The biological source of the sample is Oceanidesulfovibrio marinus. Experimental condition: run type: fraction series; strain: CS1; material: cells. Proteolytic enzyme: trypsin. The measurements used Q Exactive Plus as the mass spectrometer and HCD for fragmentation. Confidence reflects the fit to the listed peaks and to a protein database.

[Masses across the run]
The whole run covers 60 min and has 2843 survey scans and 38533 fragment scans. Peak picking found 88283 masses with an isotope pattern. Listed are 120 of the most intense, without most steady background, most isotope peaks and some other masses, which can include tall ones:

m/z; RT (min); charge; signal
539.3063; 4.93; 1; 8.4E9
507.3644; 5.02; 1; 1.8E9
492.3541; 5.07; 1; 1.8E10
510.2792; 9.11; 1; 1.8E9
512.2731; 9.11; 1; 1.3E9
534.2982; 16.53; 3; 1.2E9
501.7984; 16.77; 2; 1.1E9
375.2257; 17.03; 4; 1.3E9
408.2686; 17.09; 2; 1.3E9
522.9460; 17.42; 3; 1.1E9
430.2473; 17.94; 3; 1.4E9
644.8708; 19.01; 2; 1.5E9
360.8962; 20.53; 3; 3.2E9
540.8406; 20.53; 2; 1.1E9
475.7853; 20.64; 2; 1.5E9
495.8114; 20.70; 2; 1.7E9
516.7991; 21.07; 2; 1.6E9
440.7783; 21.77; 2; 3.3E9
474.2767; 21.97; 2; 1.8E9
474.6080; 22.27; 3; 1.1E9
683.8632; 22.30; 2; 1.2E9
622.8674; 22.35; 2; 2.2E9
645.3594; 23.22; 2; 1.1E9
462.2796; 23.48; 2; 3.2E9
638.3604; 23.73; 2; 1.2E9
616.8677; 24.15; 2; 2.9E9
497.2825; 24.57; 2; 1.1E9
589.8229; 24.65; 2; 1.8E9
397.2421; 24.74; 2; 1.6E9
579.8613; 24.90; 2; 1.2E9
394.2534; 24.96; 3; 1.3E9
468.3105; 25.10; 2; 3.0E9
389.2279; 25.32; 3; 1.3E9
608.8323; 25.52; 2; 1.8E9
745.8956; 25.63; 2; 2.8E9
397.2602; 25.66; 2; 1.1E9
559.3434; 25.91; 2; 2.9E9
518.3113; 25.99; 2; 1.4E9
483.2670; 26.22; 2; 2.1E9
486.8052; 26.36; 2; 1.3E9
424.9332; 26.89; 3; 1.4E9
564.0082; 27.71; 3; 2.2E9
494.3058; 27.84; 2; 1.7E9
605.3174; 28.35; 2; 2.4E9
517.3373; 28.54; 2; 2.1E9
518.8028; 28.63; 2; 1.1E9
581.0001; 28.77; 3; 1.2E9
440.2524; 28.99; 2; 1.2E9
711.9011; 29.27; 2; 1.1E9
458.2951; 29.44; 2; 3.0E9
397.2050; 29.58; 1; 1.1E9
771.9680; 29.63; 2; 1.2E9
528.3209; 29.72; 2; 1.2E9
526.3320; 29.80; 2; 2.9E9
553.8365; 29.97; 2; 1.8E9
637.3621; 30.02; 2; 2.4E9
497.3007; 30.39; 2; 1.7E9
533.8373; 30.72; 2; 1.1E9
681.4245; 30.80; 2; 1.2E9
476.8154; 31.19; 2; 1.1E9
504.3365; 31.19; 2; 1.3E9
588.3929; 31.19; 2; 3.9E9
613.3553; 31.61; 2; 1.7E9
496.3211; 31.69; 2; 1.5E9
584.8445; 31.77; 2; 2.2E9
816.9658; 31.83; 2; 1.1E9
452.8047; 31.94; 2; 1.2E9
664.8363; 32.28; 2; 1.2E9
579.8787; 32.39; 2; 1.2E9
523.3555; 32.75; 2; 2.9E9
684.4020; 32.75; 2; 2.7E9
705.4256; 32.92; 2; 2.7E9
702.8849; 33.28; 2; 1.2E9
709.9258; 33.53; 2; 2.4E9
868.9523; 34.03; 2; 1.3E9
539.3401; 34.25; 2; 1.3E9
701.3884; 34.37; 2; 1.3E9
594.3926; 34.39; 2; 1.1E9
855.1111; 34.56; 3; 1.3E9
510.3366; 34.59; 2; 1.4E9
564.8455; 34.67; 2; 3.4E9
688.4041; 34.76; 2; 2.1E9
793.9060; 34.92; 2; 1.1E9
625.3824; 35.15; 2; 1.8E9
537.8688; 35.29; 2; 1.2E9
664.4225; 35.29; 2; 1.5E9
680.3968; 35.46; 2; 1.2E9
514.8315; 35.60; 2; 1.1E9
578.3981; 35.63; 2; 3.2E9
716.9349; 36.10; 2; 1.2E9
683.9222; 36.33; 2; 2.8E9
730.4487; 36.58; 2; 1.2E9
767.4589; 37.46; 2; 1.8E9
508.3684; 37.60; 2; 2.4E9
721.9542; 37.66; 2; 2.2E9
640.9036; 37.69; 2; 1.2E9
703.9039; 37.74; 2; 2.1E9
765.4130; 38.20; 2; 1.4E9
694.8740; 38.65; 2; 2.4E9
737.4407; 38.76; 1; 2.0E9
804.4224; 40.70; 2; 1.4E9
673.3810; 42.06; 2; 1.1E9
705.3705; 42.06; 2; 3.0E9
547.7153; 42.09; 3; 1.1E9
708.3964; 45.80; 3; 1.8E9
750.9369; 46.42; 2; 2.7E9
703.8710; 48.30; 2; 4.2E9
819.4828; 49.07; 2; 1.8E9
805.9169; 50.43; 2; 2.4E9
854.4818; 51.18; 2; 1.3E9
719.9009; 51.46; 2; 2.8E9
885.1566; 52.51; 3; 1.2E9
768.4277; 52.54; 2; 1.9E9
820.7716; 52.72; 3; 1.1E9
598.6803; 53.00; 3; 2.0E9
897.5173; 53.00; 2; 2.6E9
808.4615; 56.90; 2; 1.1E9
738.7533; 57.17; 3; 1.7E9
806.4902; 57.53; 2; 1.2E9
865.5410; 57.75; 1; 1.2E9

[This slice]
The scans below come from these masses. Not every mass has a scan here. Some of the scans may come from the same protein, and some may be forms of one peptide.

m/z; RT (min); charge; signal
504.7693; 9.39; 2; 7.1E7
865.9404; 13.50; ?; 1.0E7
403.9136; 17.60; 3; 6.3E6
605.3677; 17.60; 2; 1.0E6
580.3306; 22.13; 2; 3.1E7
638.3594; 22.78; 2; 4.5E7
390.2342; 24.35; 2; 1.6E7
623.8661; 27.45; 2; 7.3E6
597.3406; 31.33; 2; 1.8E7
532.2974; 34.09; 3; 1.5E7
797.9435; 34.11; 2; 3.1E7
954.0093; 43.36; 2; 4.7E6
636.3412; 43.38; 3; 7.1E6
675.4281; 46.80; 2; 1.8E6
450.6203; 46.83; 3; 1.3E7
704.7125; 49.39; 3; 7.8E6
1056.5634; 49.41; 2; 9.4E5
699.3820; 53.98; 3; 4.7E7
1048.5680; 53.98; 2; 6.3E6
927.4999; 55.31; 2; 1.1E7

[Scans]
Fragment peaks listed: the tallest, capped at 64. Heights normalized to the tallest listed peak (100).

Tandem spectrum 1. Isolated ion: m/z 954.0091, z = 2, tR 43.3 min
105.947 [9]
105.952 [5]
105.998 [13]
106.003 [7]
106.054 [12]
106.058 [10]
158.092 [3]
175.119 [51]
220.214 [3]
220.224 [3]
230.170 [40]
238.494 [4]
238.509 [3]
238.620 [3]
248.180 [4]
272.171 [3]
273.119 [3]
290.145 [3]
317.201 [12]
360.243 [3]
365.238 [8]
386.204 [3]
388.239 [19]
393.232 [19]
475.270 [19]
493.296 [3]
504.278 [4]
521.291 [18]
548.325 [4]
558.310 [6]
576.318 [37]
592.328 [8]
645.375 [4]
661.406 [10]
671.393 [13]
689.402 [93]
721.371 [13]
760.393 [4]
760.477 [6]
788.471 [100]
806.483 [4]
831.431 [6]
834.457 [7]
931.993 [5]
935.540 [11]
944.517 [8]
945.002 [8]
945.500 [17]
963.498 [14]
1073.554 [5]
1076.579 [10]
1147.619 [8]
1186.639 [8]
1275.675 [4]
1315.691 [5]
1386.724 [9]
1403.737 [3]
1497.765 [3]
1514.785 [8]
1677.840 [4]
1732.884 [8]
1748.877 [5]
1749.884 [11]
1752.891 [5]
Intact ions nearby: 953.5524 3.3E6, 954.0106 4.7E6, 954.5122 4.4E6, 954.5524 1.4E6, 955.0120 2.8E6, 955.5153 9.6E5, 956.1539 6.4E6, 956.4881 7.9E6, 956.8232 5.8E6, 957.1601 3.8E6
Peak annotations:
* 175.119 = y1
* 290.145 = y2
* 504.278 = y4
* 760.393 = y6
* 831.431 = y7
* 944.517 = y8
* 1073.554 = y9
* 1186.639 = y10
* 1315.691 = y11
* 1386.724 = y12
* 1514.785 = y13
* 393.232 = b1
* 521.291 = b2
* 592.328 = b3
* 721.371 = b4
* 834.457 = b5
* 963.498 = b6
* 1076.579 = b7
* 1147.619 = b8
* 1275.675 = b9
* 1403.737 = b10
* 1732.884 = b13
* 158.092 = y1-NH3
* 273.119 = y2-NH3
* 386.204 = y3-NH3
* 1497.765 = y13-NH3
* 365.238 = a1
* 493.296 = a2
* 945.002 = p-H2O 2+
* 945.500 = p-NH3 2+
* 230.170 = tag ion
Peptide: (+229.16)-YQAELEIAQQTLDR, very high, 99%
From: Uncharacterized protein (DQK91_18470, A0A6P1ZF89)

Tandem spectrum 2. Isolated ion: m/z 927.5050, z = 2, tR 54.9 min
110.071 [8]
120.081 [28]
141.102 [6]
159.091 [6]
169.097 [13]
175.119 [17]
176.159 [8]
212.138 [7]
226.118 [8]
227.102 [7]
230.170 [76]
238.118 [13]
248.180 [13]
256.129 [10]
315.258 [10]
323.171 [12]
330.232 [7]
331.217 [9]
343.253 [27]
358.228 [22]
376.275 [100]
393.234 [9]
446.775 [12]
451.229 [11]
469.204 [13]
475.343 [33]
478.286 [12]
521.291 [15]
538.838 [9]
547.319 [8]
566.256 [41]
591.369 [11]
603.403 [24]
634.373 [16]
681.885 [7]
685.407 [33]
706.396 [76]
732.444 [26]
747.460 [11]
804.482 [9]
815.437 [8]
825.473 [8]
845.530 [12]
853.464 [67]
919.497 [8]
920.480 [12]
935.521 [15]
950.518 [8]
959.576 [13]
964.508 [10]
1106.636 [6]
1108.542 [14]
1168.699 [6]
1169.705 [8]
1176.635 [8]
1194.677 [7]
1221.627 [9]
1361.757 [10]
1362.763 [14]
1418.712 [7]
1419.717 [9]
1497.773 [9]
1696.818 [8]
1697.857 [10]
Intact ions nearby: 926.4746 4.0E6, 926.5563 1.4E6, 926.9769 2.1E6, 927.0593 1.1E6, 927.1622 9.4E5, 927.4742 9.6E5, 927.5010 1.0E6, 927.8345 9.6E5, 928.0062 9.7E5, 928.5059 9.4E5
Peak annotations: no assignments
Peptide: unassigned
Several fragments fit a peptide of similar m/z: (+229.16)-TFIDFPPQQDPASFNLEQVK(+229.16) (3+), giving y1 376.275, y2 475.343, b2 478.286, b3 591.369, y3 603.403, b4 706.396, y4 732.444, y5 845.530, b5 853.464, b6 950.518, y6 959.576, y7 1106.636, y10 1361.757, b10 1418.712

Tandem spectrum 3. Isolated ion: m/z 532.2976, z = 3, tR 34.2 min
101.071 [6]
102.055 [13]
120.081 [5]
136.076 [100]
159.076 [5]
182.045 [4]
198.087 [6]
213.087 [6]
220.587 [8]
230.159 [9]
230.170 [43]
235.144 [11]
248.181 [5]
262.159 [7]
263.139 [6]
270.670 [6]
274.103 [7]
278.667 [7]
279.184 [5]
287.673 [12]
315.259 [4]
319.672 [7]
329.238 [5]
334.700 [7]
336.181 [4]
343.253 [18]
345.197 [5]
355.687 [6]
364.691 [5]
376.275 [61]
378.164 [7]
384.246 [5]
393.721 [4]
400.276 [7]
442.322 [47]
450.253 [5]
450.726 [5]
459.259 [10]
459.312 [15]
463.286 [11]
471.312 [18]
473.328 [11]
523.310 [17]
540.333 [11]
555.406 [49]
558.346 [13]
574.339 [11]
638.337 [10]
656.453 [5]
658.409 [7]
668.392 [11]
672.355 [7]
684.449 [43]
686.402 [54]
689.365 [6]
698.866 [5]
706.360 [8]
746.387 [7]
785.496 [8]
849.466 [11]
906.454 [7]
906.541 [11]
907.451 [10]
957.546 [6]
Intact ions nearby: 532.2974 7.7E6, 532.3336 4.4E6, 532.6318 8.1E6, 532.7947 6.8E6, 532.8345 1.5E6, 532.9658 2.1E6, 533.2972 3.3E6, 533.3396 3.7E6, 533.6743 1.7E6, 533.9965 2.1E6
Peak annotations:
* 376.275 = y1
* 523.310 = y2
* 262.159 = y2 2+
* 638.337 = y3
* 319.672 = y3 2+
* 343.253 = b1
* 442.322 = b2
* 555.406 = b3
* 684.449 = b4
* 785.496 = b5
* 957.546 = b7
* 459.312 = y2-CH4SO
* 230.159 = y2-CH4SO 2+
* 574.339 = y3-CH4SO
* 287.673 = y3-CH4SO 2+
* 689.365 = y4-CH4SO
* 746.387 = y5-CH4SO
* 315.259 = a1
* 656.453 = a4
* 274.103 = internal TGD
* 102.055 = Imm-E
* 230.170 = tag ion
Peptide: (+229.16)-LVLETGDDM(+15.99)K(+229.16), very high, 99%
From: Nucleotide-binding protein DQK91_17750 (DQK91_17750, A0A6P1ZDF2)

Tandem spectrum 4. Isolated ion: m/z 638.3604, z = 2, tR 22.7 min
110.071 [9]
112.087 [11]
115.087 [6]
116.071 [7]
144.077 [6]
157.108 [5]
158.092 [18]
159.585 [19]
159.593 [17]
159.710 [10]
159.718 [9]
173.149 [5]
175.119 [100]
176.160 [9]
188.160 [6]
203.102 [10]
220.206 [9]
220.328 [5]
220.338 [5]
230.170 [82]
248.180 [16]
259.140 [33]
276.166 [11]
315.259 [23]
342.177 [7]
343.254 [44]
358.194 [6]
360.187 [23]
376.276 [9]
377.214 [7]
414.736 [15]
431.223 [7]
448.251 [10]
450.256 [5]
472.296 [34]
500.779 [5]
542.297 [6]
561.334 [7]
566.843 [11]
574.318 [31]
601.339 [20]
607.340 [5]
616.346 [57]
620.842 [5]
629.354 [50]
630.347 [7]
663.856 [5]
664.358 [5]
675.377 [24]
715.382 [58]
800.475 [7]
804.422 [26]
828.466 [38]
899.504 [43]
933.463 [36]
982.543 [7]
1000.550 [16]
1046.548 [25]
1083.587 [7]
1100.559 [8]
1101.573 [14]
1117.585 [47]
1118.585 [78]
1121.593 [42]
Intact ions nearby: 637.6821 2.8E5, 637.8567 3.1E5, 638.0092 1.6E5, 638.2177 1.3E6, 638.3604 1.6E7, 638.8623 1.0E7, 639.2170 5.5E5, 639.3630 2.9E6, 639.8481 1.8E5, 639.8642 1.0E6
Peak annotations:
* 175.119 = y1
* 276.166 = y2
* 377.214 = y3
* 448.251 = y4
* 561.334 = y5
* 675.377 = y6
* 804.422 = y7
* 933.463 = y8
* 343.254 = b1
* 472.296 = b2
* 601.339 = b3
* 715.382 = b4
* 828.466 = b5
* 899.504 = b6
* 1000.550 = b7
* 157.108 = y1-H2O
* 158.092 = y1-NH3
* 259.140 = y2-NH3
* 360.187 = y3-NH3
* 431.223 = y4-NH3
* 982.543 = b7-H2O
* 1083.587 = b8-H2O
* 315.259 = a1
* 800.475 = a5
* 629.354 = p-H2O 2+
* 203.102 = internal TT
* 112.087 = Imm-R-NH3
* 230.170 = tag ion
Peptide: (+229.16)-LEENIATTR, very high, 99%
From: Uncharacterized protein (DQK91_18470, A0A6P1ZF89)

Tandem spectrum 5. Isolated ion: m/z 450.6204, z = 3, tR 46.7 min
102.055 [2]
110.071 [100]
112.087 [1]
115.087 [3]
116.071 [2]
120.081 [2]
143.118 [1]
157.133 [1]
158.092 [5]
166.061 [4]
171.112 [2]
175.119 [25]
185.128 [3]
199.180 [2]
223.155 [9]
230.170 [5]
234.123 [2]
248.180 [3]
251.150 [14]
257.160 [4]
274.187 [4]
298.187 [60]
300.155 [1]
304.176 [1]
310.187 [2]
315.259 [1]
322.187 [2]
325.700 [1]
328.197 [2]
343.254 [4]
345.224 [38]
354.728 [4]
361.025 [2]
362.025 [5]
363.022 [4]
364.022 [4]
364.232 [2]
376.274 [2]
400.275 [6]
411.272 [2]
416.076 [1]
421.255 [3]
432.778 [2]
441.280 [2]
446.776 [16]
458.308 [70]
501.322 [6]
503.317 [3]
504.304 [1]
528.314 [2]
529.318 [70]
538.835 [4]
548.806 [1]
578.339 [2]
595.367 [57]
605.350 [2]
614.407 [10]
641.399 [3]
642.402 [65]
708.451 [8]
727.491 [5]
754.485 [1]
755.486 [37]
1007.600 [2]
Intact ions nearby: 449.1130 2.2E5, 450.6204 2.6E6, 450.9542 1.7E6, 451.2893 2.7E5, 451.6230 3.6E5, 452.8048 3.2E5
Peak annotations:
* 175.119 = y1
* 274.187 = y2
* 345.224 = y3
* 458.308 = y4
* 595.367 = y5
* 298.187 = y5 2+
* 708.451 = y6
* 354.728 = y6 2+
* 411.272 = y7 2+
* 1007.600 = y9
* 504.304 = y9 2+
* 343.254 = b1
* 400.275 = b2
* 529.318 = b3
* 642.402 = b4
* 755.486 = b5
* 446.776 = b6 2+
* 503.317 = b7 2+
* 538.835 = b8 2+
* 158.092 = y1-NH3
* 257.160 = y2-NH3
* 328.197 = y3-NH3
* 441.280 = y4-NH3
* 578.339 = y5-NH3
* 315.259 = a1
* 501.322 = a3
* 614.407 = a4
* 727.491 = a5
* 143.118 = internal AV-CO
* 157.133 = internal LA-CO
* 171.112 = internal AV
* 185.128 = internal LA
* 223.155 = internal IH-CO
* 251.150 = internal IH
* 300.155 = internal GEI
* 322.187 = internal HLA
* 364.232 = internal IIH
* 421.255 = internal HLAV
* 102.055 = Imm-E
* 110.071 = Imm-H
* 112.087 = Imm-R-NH3
* 230.170 = tag ion
Peptide: (+229.16)-LGEIIHLAVR, very high, 99%
From: Vitamin B12-dependent ribonucleotide reductase (E8L03_14410, A0ABX6NL09)

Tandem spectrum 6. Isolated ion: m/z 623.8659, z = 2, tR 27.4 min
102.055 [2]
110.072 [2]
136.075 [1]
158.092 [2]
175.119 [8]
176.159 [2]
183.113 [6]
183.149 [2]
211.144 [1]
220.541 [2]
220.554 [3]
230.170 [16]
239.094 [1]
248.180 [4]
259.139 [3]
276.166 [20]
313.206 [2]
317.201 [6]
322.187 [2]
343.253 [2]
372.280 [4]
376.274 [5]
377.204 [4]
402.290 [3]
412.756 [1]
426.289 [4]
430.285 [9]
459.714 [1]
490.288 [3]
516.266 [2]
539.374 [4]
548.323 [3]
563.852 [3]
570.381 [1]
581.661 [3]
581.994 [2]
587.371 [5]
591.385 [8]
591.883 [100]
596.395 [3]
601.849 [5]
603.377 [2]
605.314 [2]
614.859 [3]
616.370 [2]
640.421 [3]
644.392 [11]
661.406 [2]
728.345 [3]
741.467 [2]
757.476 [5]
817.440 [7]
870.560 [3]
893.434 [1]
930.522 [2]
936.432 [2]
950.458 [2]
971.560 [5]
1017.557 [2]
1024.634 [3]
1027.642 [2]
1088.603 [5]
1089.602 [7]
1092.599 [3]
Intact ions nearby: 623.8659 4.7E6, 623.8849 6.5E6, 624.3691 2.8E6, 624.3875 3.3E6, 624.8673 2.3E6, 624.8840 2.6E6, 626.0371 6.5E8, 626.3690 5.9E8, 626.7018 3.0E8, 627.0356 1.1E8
Peak annotations:
* 175.119 = y1
* 276.166 = y2
* 817.440 = y7
* 930.522 = y8
* 317.201 = b1
* 430.285 = b2
* 640.421 = b4
* 741.467 = b5
* 971.560 = b7
* 158.092 = y1-NH3
* 259.139 = y2-NH3
* 402.290 = a2
* 614.859 = p-H2O 2+
* 102.055 = Imm-E
* 230.170 = tag ion
Peptide: (+229.16)-SLPLTTETR, very high, 99%
From: histidine kinase (DQK91_19305, A0A6P1ZCU0)
Probably mixed in: (+229.16)-M(+15.99)IIGPGGK(+229.16) (2+), giving y1 376.274, b2 490.288, y4 587.371, y5 644.392, y6 757.476, y7 870.560

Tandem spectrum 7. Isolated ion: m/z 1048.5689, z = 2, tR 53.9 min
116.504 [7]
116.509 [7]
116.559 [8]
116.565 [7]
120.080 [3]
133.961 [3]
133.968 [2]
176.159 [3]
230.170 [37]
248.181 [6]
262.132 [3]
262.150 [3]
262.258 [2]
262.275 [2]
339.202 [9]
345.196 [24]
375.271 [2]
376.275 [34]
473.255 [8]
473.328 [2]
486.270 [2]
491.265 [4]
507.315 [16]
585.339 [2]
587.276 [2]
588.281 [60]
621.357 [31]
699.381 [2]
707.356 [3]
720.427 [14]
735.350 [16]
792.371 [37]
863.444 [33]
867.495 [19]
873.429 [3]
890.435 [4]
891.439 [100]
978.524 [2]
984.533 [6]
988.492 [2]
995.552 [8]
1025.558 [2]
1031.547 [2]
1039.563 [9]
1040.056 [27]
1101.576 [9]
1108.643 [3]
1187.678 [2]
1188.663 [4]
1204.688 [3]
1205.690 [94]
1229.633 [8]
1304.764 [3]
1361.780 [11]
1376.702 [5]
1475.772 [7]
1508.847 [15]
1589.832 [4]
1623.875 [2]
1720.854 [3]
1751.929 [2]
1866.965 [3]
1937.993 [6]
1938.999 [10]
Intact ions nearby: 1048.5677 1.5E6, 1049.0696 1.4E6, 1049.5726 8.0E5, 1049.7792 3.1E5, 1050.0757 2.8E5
Peak annotations:
* 376.275 = y1
* 507.315 = y2
* 621.357 = y3
* 720.427 = y4
* 867.495 = y5
* 995.552 = y6
* 1108.643 = y7
* 1205.690 = y8
* 1304.764 = y9
* 1361.780 = y10
* 1508.847 = y11
* 1623.875 = y12
* 1751.929 = y13
* 345.196 = b1
* 473.255 = b2
* 588.281 = b3
* 735.350 = b4
* 792.371 = b5
* 891.439 = b6
* 988.492 = b7
* 1101.576 = b8
* 1229.633 = b9
* 1376.702 = b10
* 1475.772 = b11
* 1720.854 = b13
* 978.524 = y6-NH3
* 1188.663 = y8-NH3
* 873.429 = b6-H2O
* 707.356 = a4
* 863.444 = a6
* 1039.563 = p-H2O 2+
* 1040.056 = p-NH3 2+
* 339.202 = internal PLQ
* 486.270 = internal PLQF
* 585.339 = internal PLQFV
* 699.381 = internal PLQFVN
* 120.080 = Imm-F
* 230.170 = tag ion
Peptide: (+229.16)-DQDFGVPLQFVNMK(+229.16), very high, 99%
From: Nucleotide-binding protein DQK91_17750 (DQK91_17750, A0A6P1ZDF2)

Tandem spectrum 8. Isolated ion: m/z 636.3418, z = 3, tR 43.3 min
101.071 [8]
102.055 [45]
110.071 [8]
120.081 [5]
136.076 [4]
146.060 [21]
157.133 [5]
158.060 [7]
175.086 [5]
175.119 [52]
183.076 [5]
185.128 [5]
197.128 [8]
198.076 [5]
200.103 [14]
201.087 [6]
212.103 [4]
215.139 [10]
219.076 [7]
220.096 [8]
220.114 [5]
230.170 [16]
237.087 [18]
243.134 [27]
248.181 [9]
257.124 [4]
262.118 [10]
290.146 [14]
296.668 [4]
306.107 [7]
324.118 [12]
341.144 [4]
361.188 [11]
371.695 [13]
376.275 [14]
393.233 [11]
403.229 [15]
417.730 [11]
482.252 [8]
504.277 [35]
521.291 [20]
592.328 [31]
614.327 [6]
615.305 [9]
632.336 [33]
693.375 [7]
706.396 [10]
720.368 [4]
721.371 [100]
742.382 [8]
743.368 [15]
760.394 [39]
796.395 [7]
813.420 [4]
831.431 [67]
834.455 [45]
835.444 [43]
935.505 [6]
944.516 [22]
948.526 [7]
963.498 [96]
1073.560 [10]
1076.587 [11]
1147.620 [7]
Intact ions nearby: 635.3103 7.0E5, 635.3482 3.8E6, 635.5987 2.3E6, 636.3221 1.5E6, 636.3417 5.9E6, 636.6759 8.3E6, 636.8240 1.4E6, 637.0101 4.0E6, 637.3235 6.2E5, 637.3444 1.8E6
The same neutral mass as scan 1, at another charge and at about the same time. The peaks in common include scan 1's b8, y1, y2, y4, y6, y7, y8 and y9.
Peak annotations:
* 175.119 = y1
* 290.146 = y2
* 403.229 = y3
* 504.277 = y4
* 632.336 = y5
* 760.394 = y6
* 831.431 = y7
* 944.516 = y8
* 1073.560 = y9
* 393.233 = b1
* 521.291 = b2
* 592.328 = b3
* 721.371 = b4
* 834.455 = b5
* 963.498 = b6
* 1076.587 = b7
* 1147.620 = b8
* 614.327 = y5-H2O
* 615.305 = y5-NH3
* 742.382 = y6-H2O
* 743.368 = y6-NH3
* 371.695 = y6-H2O 2+
* 813.420 = y7-H2O
* 693.375 = a4
* 935.505 = a6
* 157.133 = internal IA-CO
* 183.076 = internal AE-H2O
* 185.128 = internal IA
* 197.128 = internal TL-H2O
* 200.103 = internal QA
* 201.087 = internal AE
* 215.139 = internal TL
* 243.134 = internal EL
* 257.124 = internal QQ
* 101.071 = Imm-Q
* 102.055 = Imm-E
* 136.076 = Imm-Y
* 230.170 = tag ion
Peptide: (+229.16)-YQAELEIAQQTLDR, very high, 99%
From: Uncharacterized protein (DQK91_18470, A0A6P1ZF89)

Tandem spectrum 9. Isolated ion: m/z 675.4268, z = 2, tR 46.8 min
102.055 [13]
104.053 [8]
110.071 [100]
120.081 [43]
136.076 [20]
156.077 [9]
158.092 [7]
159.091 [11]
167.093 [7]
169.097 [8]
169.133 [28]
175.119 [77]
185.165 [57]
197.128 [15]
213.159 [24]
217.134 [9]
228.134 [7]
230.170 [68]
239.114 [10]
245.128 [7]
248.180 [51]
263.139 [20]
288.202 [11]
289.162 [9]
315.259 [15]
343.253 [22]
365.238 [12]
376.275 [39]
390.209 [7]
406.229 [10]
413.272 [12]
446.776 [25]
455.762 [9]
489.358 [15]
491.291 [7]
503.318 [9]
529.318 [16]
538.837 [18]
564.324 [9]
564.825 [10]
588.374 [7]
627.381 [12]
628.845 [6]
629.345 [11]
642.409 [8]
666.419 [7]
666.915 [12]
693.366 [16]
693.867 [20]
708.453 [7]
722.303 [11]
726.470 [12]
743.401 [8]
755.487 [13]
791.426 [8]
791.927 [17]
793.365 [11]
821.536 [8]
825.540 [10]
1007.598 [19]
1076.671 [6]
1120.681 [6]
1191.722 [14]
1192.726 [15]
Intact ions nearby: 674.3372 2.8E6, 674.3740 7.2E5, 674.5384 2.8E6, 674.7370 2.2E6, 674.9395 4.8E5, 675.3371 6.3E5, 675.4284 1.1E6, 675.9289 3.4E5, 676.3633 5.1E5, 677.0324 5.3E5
Same neutral mass as scan 5, in a different charge state and at about the same time. Recurring here: scan 5's b3, b5, b6 2+, b7 2+, b8 2+, y1, y6 and y9.
Peak annotations:
* 175.119 = y1
* 708.453 = y6
* 821.536 = y7
* 1007.598 = y9
* 343.253 = b1
* 529.318 = b3
* 755.487 = b5
* 446.776 = b6 2+
* 503.318 = b7 2+
* 1076.671 = b8
* 538.837 = b8 2+
* 588.374 = b9 2+
* 158.092 = y1-NH3
* 315.259 = a1
* 666.419 = p-H2O 2+
* 666.915 = p-NH3 2+
* 102.055 = Imm-E
* 110.071 = Imm-H
* 230.170 = tag ion
Peptide: (+229.16)-LGEIIHLAVR, very high, 99%
From: Vitamin B12-dependent ribonucleotide reductase (E8L03_14410, A0ABX6NL09)

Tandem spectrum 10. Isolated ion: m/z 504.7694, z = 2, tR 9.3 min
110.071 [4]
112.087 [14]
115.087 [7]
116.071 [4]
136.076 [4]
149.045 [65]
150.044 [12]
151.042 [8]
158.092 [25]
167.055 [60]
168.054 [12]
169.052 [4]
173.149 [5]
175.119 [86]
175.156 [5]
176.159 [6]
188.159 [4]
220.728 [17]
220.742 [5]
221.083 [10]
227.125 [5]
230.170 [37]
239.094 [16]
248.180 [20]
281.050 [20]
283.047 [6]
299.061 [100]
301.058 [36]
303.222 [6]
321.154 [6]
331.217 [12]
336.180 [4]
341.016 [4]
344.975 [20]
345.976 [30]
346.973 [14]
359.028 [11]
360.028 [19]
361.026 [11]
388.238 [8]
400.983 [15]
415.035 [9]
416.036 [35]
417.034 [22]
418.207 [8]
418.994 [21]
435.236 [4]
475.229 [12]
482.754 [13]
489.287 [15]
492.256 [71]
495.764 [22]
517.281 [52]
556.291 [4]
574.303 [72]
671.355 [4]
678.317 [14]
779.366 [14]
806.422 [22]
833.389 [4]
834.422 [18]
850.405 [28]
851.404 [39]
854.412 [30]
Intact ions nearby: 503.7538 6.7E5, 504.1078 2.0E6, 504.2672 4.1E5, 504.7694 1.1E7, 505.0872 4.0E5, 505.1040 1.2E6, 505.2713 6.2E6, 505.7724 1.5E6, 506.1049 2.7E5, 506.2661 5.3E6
Peak annotations:
* 175.119 = y1
* 435.236 = y3
* 492.256 = y4
* 678.317 = y6
* 331.217 = b1
* 388.238 = b2
* 517.281 = b3
* 574.303 = b4
* 671.355 = b5
* 834.422 = b6
* 158.092 = y1-NH3
* 321.154 = y2-NH3
* 418.207 = y3-NH3
* 475.229 = y4-NH3
* 556.291 = b4-H2O
* 303.222 = a1
* 489.287 = a3
* 806.422 = a6
* 495.764 = p-H2O 2+
* 112.087 = Imm-R-NH3
* 136.076 = Imm-Y
* 230.170 = tag ion
Peptide: (+229.16)-TGEGPYR, very high, 99%
From: Vitamin B12-dependent ribonucleotide reductase (E8L03_14410, A0ABX6NL09)

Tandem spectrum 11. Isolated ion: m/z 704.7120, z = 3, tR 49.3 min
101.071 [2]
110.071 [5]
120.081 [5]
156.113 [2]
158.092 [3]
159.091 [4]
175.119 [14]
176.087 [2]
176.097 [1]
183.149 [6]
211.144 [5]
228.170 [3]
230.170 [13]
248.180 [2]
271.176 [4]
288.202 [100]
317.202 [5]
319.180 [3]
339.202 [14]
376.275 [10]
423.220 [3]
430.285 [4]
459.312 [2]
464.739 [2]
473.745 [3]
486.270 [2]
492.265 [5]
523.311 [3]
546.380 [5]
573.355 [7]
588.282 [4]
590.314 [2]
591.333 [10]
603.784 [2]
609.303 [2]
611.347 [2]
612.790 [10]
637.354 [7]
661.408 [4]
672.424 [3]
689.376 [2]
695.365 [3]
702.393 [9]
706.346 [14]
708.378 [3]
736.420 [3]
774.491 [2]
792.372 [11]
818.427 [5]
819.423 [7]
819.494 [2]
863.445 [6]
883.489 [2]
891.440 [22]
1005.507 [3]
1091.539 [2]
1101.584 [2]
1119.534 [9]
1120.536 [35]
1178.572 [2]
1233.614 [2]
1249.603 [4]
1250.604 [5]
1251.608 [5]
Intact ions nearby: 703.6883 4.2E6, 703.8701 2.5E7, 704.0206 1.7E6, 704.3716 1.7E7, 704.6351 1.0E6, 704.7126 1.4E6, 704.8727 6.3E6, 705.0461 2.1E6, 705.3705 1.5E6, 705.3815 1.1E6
Compared with scan 7, this peptide measures about 15.99 Da heavier. The peaks in common include scan 7's b3, b5, b6, b8 and y1. Moved by the same mass: that scan's y2 to 523.311, y3 to 637.354, y4 to 736.420, y5 to 883.489.
Peak annotations:
* 376.275 = y1
* 523.311 = y2
* 637.354 = y3
* 319.180 = y3 2+
* 736.420 = y4
* 883.489 = y5
* 611.347 = y8 2+
* 588.282 = b3
* 792.372 = b5
* 891.440 = b6
* 1101.584 = b8
* 459.312 = y2-CH4SO
* 573.355 = y3-CH4SO
* 672.424 = y4-CH4SO
* 819.494 = y5-CH4SO
* 317.202 = a1
* 863.445 = a6
* 101.071 = Imm-Q
* 120.081 = Imm-F
* 230.170 = tag ion
Peptide: (+229.16)-DQDFGVPLQFVNM(+15.99)K(+229.16), very high, 99%
From: Nucleotide-binding protein DQK91_17750 (DQK91_17750, A0A6P1ZDF2)
Probably mixed in: (+229.16)-SIC(+57.02)DLWDLR (2+), giving y1 175.119, y2 288.202, b2 430.285, b3 590.314, y5 702.393, b5 818.427, b7 1119.534

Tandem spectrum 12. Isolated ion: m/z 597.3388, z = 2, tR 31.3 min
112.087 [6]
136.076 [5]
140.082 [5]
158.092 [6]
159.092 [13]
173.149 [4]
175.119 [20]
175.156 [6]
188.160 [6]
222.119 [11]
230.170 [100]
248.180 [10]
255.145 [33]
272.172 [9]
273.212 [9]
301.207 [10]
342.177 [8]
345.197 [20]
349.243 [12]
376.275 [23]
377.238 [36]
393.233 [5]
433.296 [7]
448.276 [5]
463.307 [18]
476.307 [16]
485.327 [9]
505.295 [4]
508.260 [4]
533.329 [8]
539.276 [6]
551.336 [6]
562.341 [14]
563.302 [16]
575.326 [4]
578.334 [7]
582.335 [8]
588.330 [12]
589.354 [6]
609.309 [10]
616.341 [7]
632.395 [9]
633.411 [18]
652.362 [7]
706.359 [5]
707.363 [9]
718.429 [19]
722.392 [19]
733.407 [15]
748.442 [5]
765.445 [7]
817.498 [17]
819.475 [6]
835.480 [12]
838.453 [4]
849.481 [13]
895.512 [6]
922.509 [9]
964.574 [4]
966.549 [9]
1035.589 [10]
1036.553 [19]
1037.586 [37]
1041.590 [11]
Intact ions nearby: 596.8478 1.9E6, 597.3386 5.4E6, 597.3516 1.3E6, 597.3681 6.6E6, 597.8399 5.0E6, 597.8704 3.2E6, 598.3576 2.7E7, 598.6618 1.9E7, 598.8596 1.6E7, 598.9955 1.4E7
Peak annotations:
* 175.119 = y1
* 272.172 = y2
* 849.481 = y7
* 345.197 = b1
* 508.260 = b2
* 609.309 = b3
* 722.392 = b4
* 835.480 = b5
* 922.509 = b6
* 158.092 = y1-NH3
* 255.145 = y2-NH3
* 342.177 = y3-NH3
* 588.330 = p-H2O 2+
* 112.087 = Imm-R-NH3
* 136.076 = Imm-Y
* 230.170 = tag ion
Peptide: (+229.16)-DYTLLSPR, very high, 99%
From: Uncharacterized protein (DQK91_18470, A0A6P1ZF89)
Probably mixed in: (+229.16)-FVGVGEK(+229.16) (2+), giving y1 376.275, b2 476.307, b3 533.329, y3 562.341, b4 632.395, y5 718.429, y6 817.498

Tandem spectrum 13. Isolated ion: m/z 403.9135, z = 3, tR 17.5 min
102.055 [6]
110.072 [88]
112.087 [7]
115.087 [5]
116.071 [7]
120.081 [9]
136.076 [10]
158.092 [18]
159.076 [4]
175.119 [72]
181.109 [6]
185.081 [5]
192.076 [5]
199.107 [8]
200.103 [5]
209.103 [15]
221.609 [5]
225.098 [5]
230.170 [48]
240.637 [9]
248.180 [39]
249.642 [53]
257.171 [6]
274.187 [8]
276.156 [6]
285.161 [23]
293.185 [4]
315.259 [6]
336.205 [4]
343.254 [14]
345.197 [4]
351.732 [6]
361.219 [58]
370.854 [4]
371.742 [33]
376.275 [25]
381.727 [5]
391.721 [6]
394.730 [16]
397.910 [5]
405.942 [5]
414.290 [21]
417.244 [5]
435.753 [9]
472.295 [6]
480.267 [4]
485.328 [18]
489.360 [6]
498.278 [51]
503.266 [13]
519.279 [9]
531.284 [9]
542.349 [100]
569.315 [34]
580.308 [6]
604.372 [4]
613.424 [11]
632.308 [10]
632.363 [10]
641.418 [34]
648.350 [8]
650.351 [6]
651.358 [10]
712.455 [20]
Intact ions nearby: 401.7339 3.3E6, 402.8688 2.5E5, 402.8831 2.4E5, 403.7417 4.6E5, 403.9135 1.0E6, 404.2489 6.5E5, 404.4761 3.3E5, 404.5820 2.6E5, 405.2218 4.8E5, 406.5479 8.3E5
Peak annotations:
* 175.119 = y1
* 274.187 = y2
* 361.219 = y3
* 498.278 = y4
* 249.642 = y4 2+
* 569.315 = y5
* 285.161 = y5 2+
* 343.254 = b1
* 414.290 = b2
* 485.328 = b3
* 542.349 = b4
* 641.418 = b5
* 712.455 = b6
* 158.092 = y1-NH3
* 480.267 = y4-H2O
* 240.637 = y4-H2O 2+
* 276.156 = y5-H2O 2+
* 651.358 = y6-NH3
* 315.259 = a1
* 613.424 = a5
* 397.910 = p-H2O 3+
* 181.109 = internal AH-CO
* 200.103 = internal AAG
* 209.103 = internal AH
* 225.098 = internal HS
* 110.072 = Imm-H
* 112.087 = Imm-R-NH3
* 230.170 = tag ion
Peptide: (+229.16)-LAAGVAHSVR, very high, 99%
From: histidine kinase (DQK91_19305, A0A6P1ZCU0)

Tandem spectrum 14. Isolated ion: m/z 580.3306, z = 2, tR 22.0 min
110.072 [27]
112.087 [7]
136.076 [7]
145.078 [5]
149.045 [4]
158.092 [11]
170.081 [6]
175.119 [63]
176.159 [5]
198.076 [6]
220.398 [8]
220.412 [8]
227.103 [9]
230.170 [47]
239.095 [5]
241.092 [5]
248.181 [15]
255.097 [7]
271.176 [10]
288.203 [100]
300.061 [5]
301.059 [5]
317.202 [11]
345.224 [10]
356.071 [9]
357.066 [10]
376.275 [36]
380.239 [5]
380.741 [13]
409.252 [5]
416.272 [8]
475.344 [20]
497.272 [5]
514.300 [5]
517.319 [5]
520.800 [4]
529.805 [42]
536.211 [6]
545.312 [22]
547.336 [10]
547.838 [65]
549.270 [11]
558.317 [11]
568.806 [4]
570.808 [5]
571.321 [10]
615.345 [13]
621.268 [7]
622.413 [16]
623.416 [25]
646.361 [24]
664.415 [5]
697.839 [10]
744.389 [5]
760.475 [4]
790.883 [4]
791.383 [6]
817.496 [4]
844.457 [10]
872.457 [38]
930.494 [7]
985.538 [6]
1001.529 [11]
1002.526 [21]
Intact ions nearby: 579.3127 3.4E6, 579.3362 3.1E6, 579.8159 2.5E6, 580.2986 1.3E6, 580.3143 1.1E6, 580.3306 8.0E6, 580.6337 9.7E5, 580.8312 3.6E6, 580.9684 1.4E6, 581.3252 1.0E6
Peak annotations:
* 175.119 = y1
* 288.203 = y2
* 514.300 = y4
* 615.345 = y5
* 744.389 = y6
* 317.202 = b1
* 416.272 = b2
* 545.312 = b3
* 646.361 = b4
* 872.457 = b6
* 985.538 = b7
* 158.092 = y1-NH3
* 271.176 = y2-NH3
* 497.272 = y4-NH3
* 517.319 = a3
* 844.457 = a6
* 571.321 = p-H2O 2+
* 112.087 = Imm-R-NH3
* 230.170 = tag ion
Peptide: (+229.16)-SVETPELR, very high, 99%
From: Uncharacterized protein (DQK91_18470, A0A6P1ZF89)

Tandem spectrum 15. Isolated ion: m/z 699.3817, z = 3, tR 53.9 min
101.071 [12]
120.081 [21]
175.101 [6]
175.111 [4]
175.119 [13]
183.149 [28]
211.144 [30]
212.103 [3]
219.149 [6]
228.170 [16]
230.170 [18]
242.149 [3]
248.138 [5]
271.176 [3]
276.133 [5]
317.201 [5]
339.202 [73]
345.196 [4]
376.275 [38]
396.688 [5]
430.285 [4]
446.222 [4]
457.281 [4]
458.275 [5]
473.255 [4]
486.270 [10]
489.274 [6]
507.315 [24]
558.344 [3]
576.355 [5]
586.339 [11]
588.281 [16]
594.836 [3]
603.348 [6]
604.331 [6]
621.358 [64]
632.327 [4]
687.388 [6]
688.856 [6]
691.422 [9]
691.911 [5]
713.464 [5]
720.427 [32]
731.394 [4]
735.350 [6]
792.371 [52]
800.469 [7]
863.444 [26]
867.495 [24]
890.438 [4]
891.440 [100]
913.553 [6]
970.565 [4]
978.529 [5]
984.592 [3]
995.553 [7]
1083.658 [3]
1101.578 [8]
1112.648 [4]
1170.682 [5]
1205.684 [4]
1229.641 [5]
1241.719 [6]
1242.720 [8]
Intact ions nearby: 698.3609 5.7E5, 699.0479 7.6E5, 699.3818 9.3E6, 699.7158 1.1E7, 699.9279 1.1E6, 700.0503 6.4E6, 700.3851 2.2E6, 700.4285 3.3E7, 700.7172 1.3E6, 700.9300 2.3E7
The same neutral mass as scan 7, in a different charge state and at about the same time. The peaks in common include scan 7's b9, y1, y2, y3, y4, y5, y6 and y8.
Peak annotations:
* 376.275 = y1
* 507.315 = y2
* 621.358 = y3
* 720.427 = y4
* 867.495 = y5
* 995.553 = y6
* 1205.684 = y8
* 603.348 = y8 2+
* 345.196 = b1
* 473.255 = b2
* 588.281 = b3
* 735.350 = b4
* 792.371 = b5
* 891.440 = b6
* 1101.578 = b8
* 1229.641 = b9
* 604.331 = y3-NH3
* 978.529 = y6-NH3
* 594.836 = y8-NH3 2+
* 317.201 = a1
* 863.444 = a6
* 183.149 = internal PL-CO
* 211.144 = internal PL
* 242.149 = internal LQ
* 248.138 = internal QF-CO
* 276.133 = internal QF
* 339.202 = internal PLQ
* 486.270 = internal PLQF
* 101.071 = Imm-Q
* 120.081 = Imm-F
* 230.170 = tag ion
Peptide: (+229.16)-DQDFGVPLQFVNMK(+229.16), very high, 99%
From: Nucleotide-binding protein DQK91_17750 (DQK91_17750, A0A6P1ZDF2)

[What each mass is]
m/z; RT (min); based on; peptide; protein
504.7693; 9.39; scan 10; (+229.16)-TGEGPYR; Vitamin B12-dependent ribonucleotide reductase (A0ABX6NL09)
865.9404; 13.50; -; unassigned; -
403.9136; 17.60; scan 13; (+229.16)-LAAGVAHSVR; histidine kinase (A0A6P1ZCU0)
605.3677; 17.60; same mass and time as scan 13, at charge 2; (+229.16)-LAAGVAHSVR; histidine kinase (A0A6P1ZCU0)
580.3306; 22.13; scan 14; (+229.16)-SVETPELR; Uncharacterized protein (A0A6P1ZF89)
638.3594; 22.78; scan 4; (+229.16)-LEENIATTR; Uncharacterized protein (A0A6P1ZF89)
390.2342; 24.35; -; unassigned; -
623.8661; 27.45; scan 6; (+229.16)-SLPLTTETR; histidine kinase (A0A6P1ZCU0)
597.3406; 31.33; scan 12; (+229.16)-DYTLLSPR; Uncharacterized protein (A0A6P1ZF89)
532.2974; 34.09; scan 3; (+229.16)-LVLETGDDM(+15.99)K(+229.16); Nucleotide-binding protein DQK91_17750 (A0A6P1ZDF2)
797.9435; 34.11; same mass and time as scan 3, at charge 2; (+229.16)-LVLETGDDM(+15.99)K(+229.16); Nucleotide-binding protein DQK91_17750 (A0A6P1ZDF2)
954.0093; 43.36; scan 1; (+229.16)-YQAELEIAQQTLDR; Uncharacterized protein (A0A6P1ZF89)
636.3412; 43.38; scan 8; (+229.16)-YQAELEIAQQTLDR; Uncharacterized protein (A0A6P1ZF89)
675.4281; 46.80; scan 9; (+229.16)-LGEIIHLAVR; Vitamin B12-dependent ribonucleotide reductase (A0ABX6NL09)
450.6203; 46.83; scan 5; (+229.16)-LGEIIHLAVR; Vitamin B12-dependent ribonucleotide reductase (A0ABX6NL09)
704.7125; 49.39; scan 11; (+229.16)-DQDFGVPLQFVNM(+15.99)K(+229.16); Nucleotide-binding protein DQK91_17750 (A0A6P1ZDF2)
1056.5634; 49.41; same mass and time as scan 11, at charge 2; (+229.16)-DQDFGVPLQFVNM(+15.99)K(+229.16); Nucleotide-binding protein DQK91_17750 (A0A6P1ZDF2)
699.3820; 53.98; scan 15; (+229.16)-DQDFGVPLQFVNMK(+229.16); Nucleotide-binding protein DQK91_17750 (A0A6P1ZDF2)
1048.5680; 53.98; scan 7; (+229.16)-DQDFGVPLQFVNMK(+229.16); Nucleotide-binding protein DQK91_17750 (A0A6P1ZDF2)
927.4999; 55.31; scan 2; unassigned; -

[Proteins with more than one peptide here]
- Scans 1, 4, 8, 12 and 14: 4 peptides of Uncharacterized protein (DQK91_18470, A0A6P1ZF89). These scans cover residues 80-88, 120-133, 204-211 and 290-297 of its 396 residues.
- Scans 3, 7, 11 and 15: 2 peptides of Nucleotide-binding protein DQK91_17750 (DQK91_17750, A0A6P1ZDF2). These scans cover residues 48-57 and 149-162 of its 163 residues.
- Scans 5, 9 and 10: 2 peptides of Vitamin B12-dependent ribonucleotide reductase (E8L03_14410, A0ABX6NL09). These scans cover residues 321-330 and 419-425 of its 753 residues.
- Scans 6 and 13: 2 peptides of histidine kinase (DQK91_19305, A0A6P1ZCU0). These scans cover residues 275-284 and 300-308 of its 493 residues.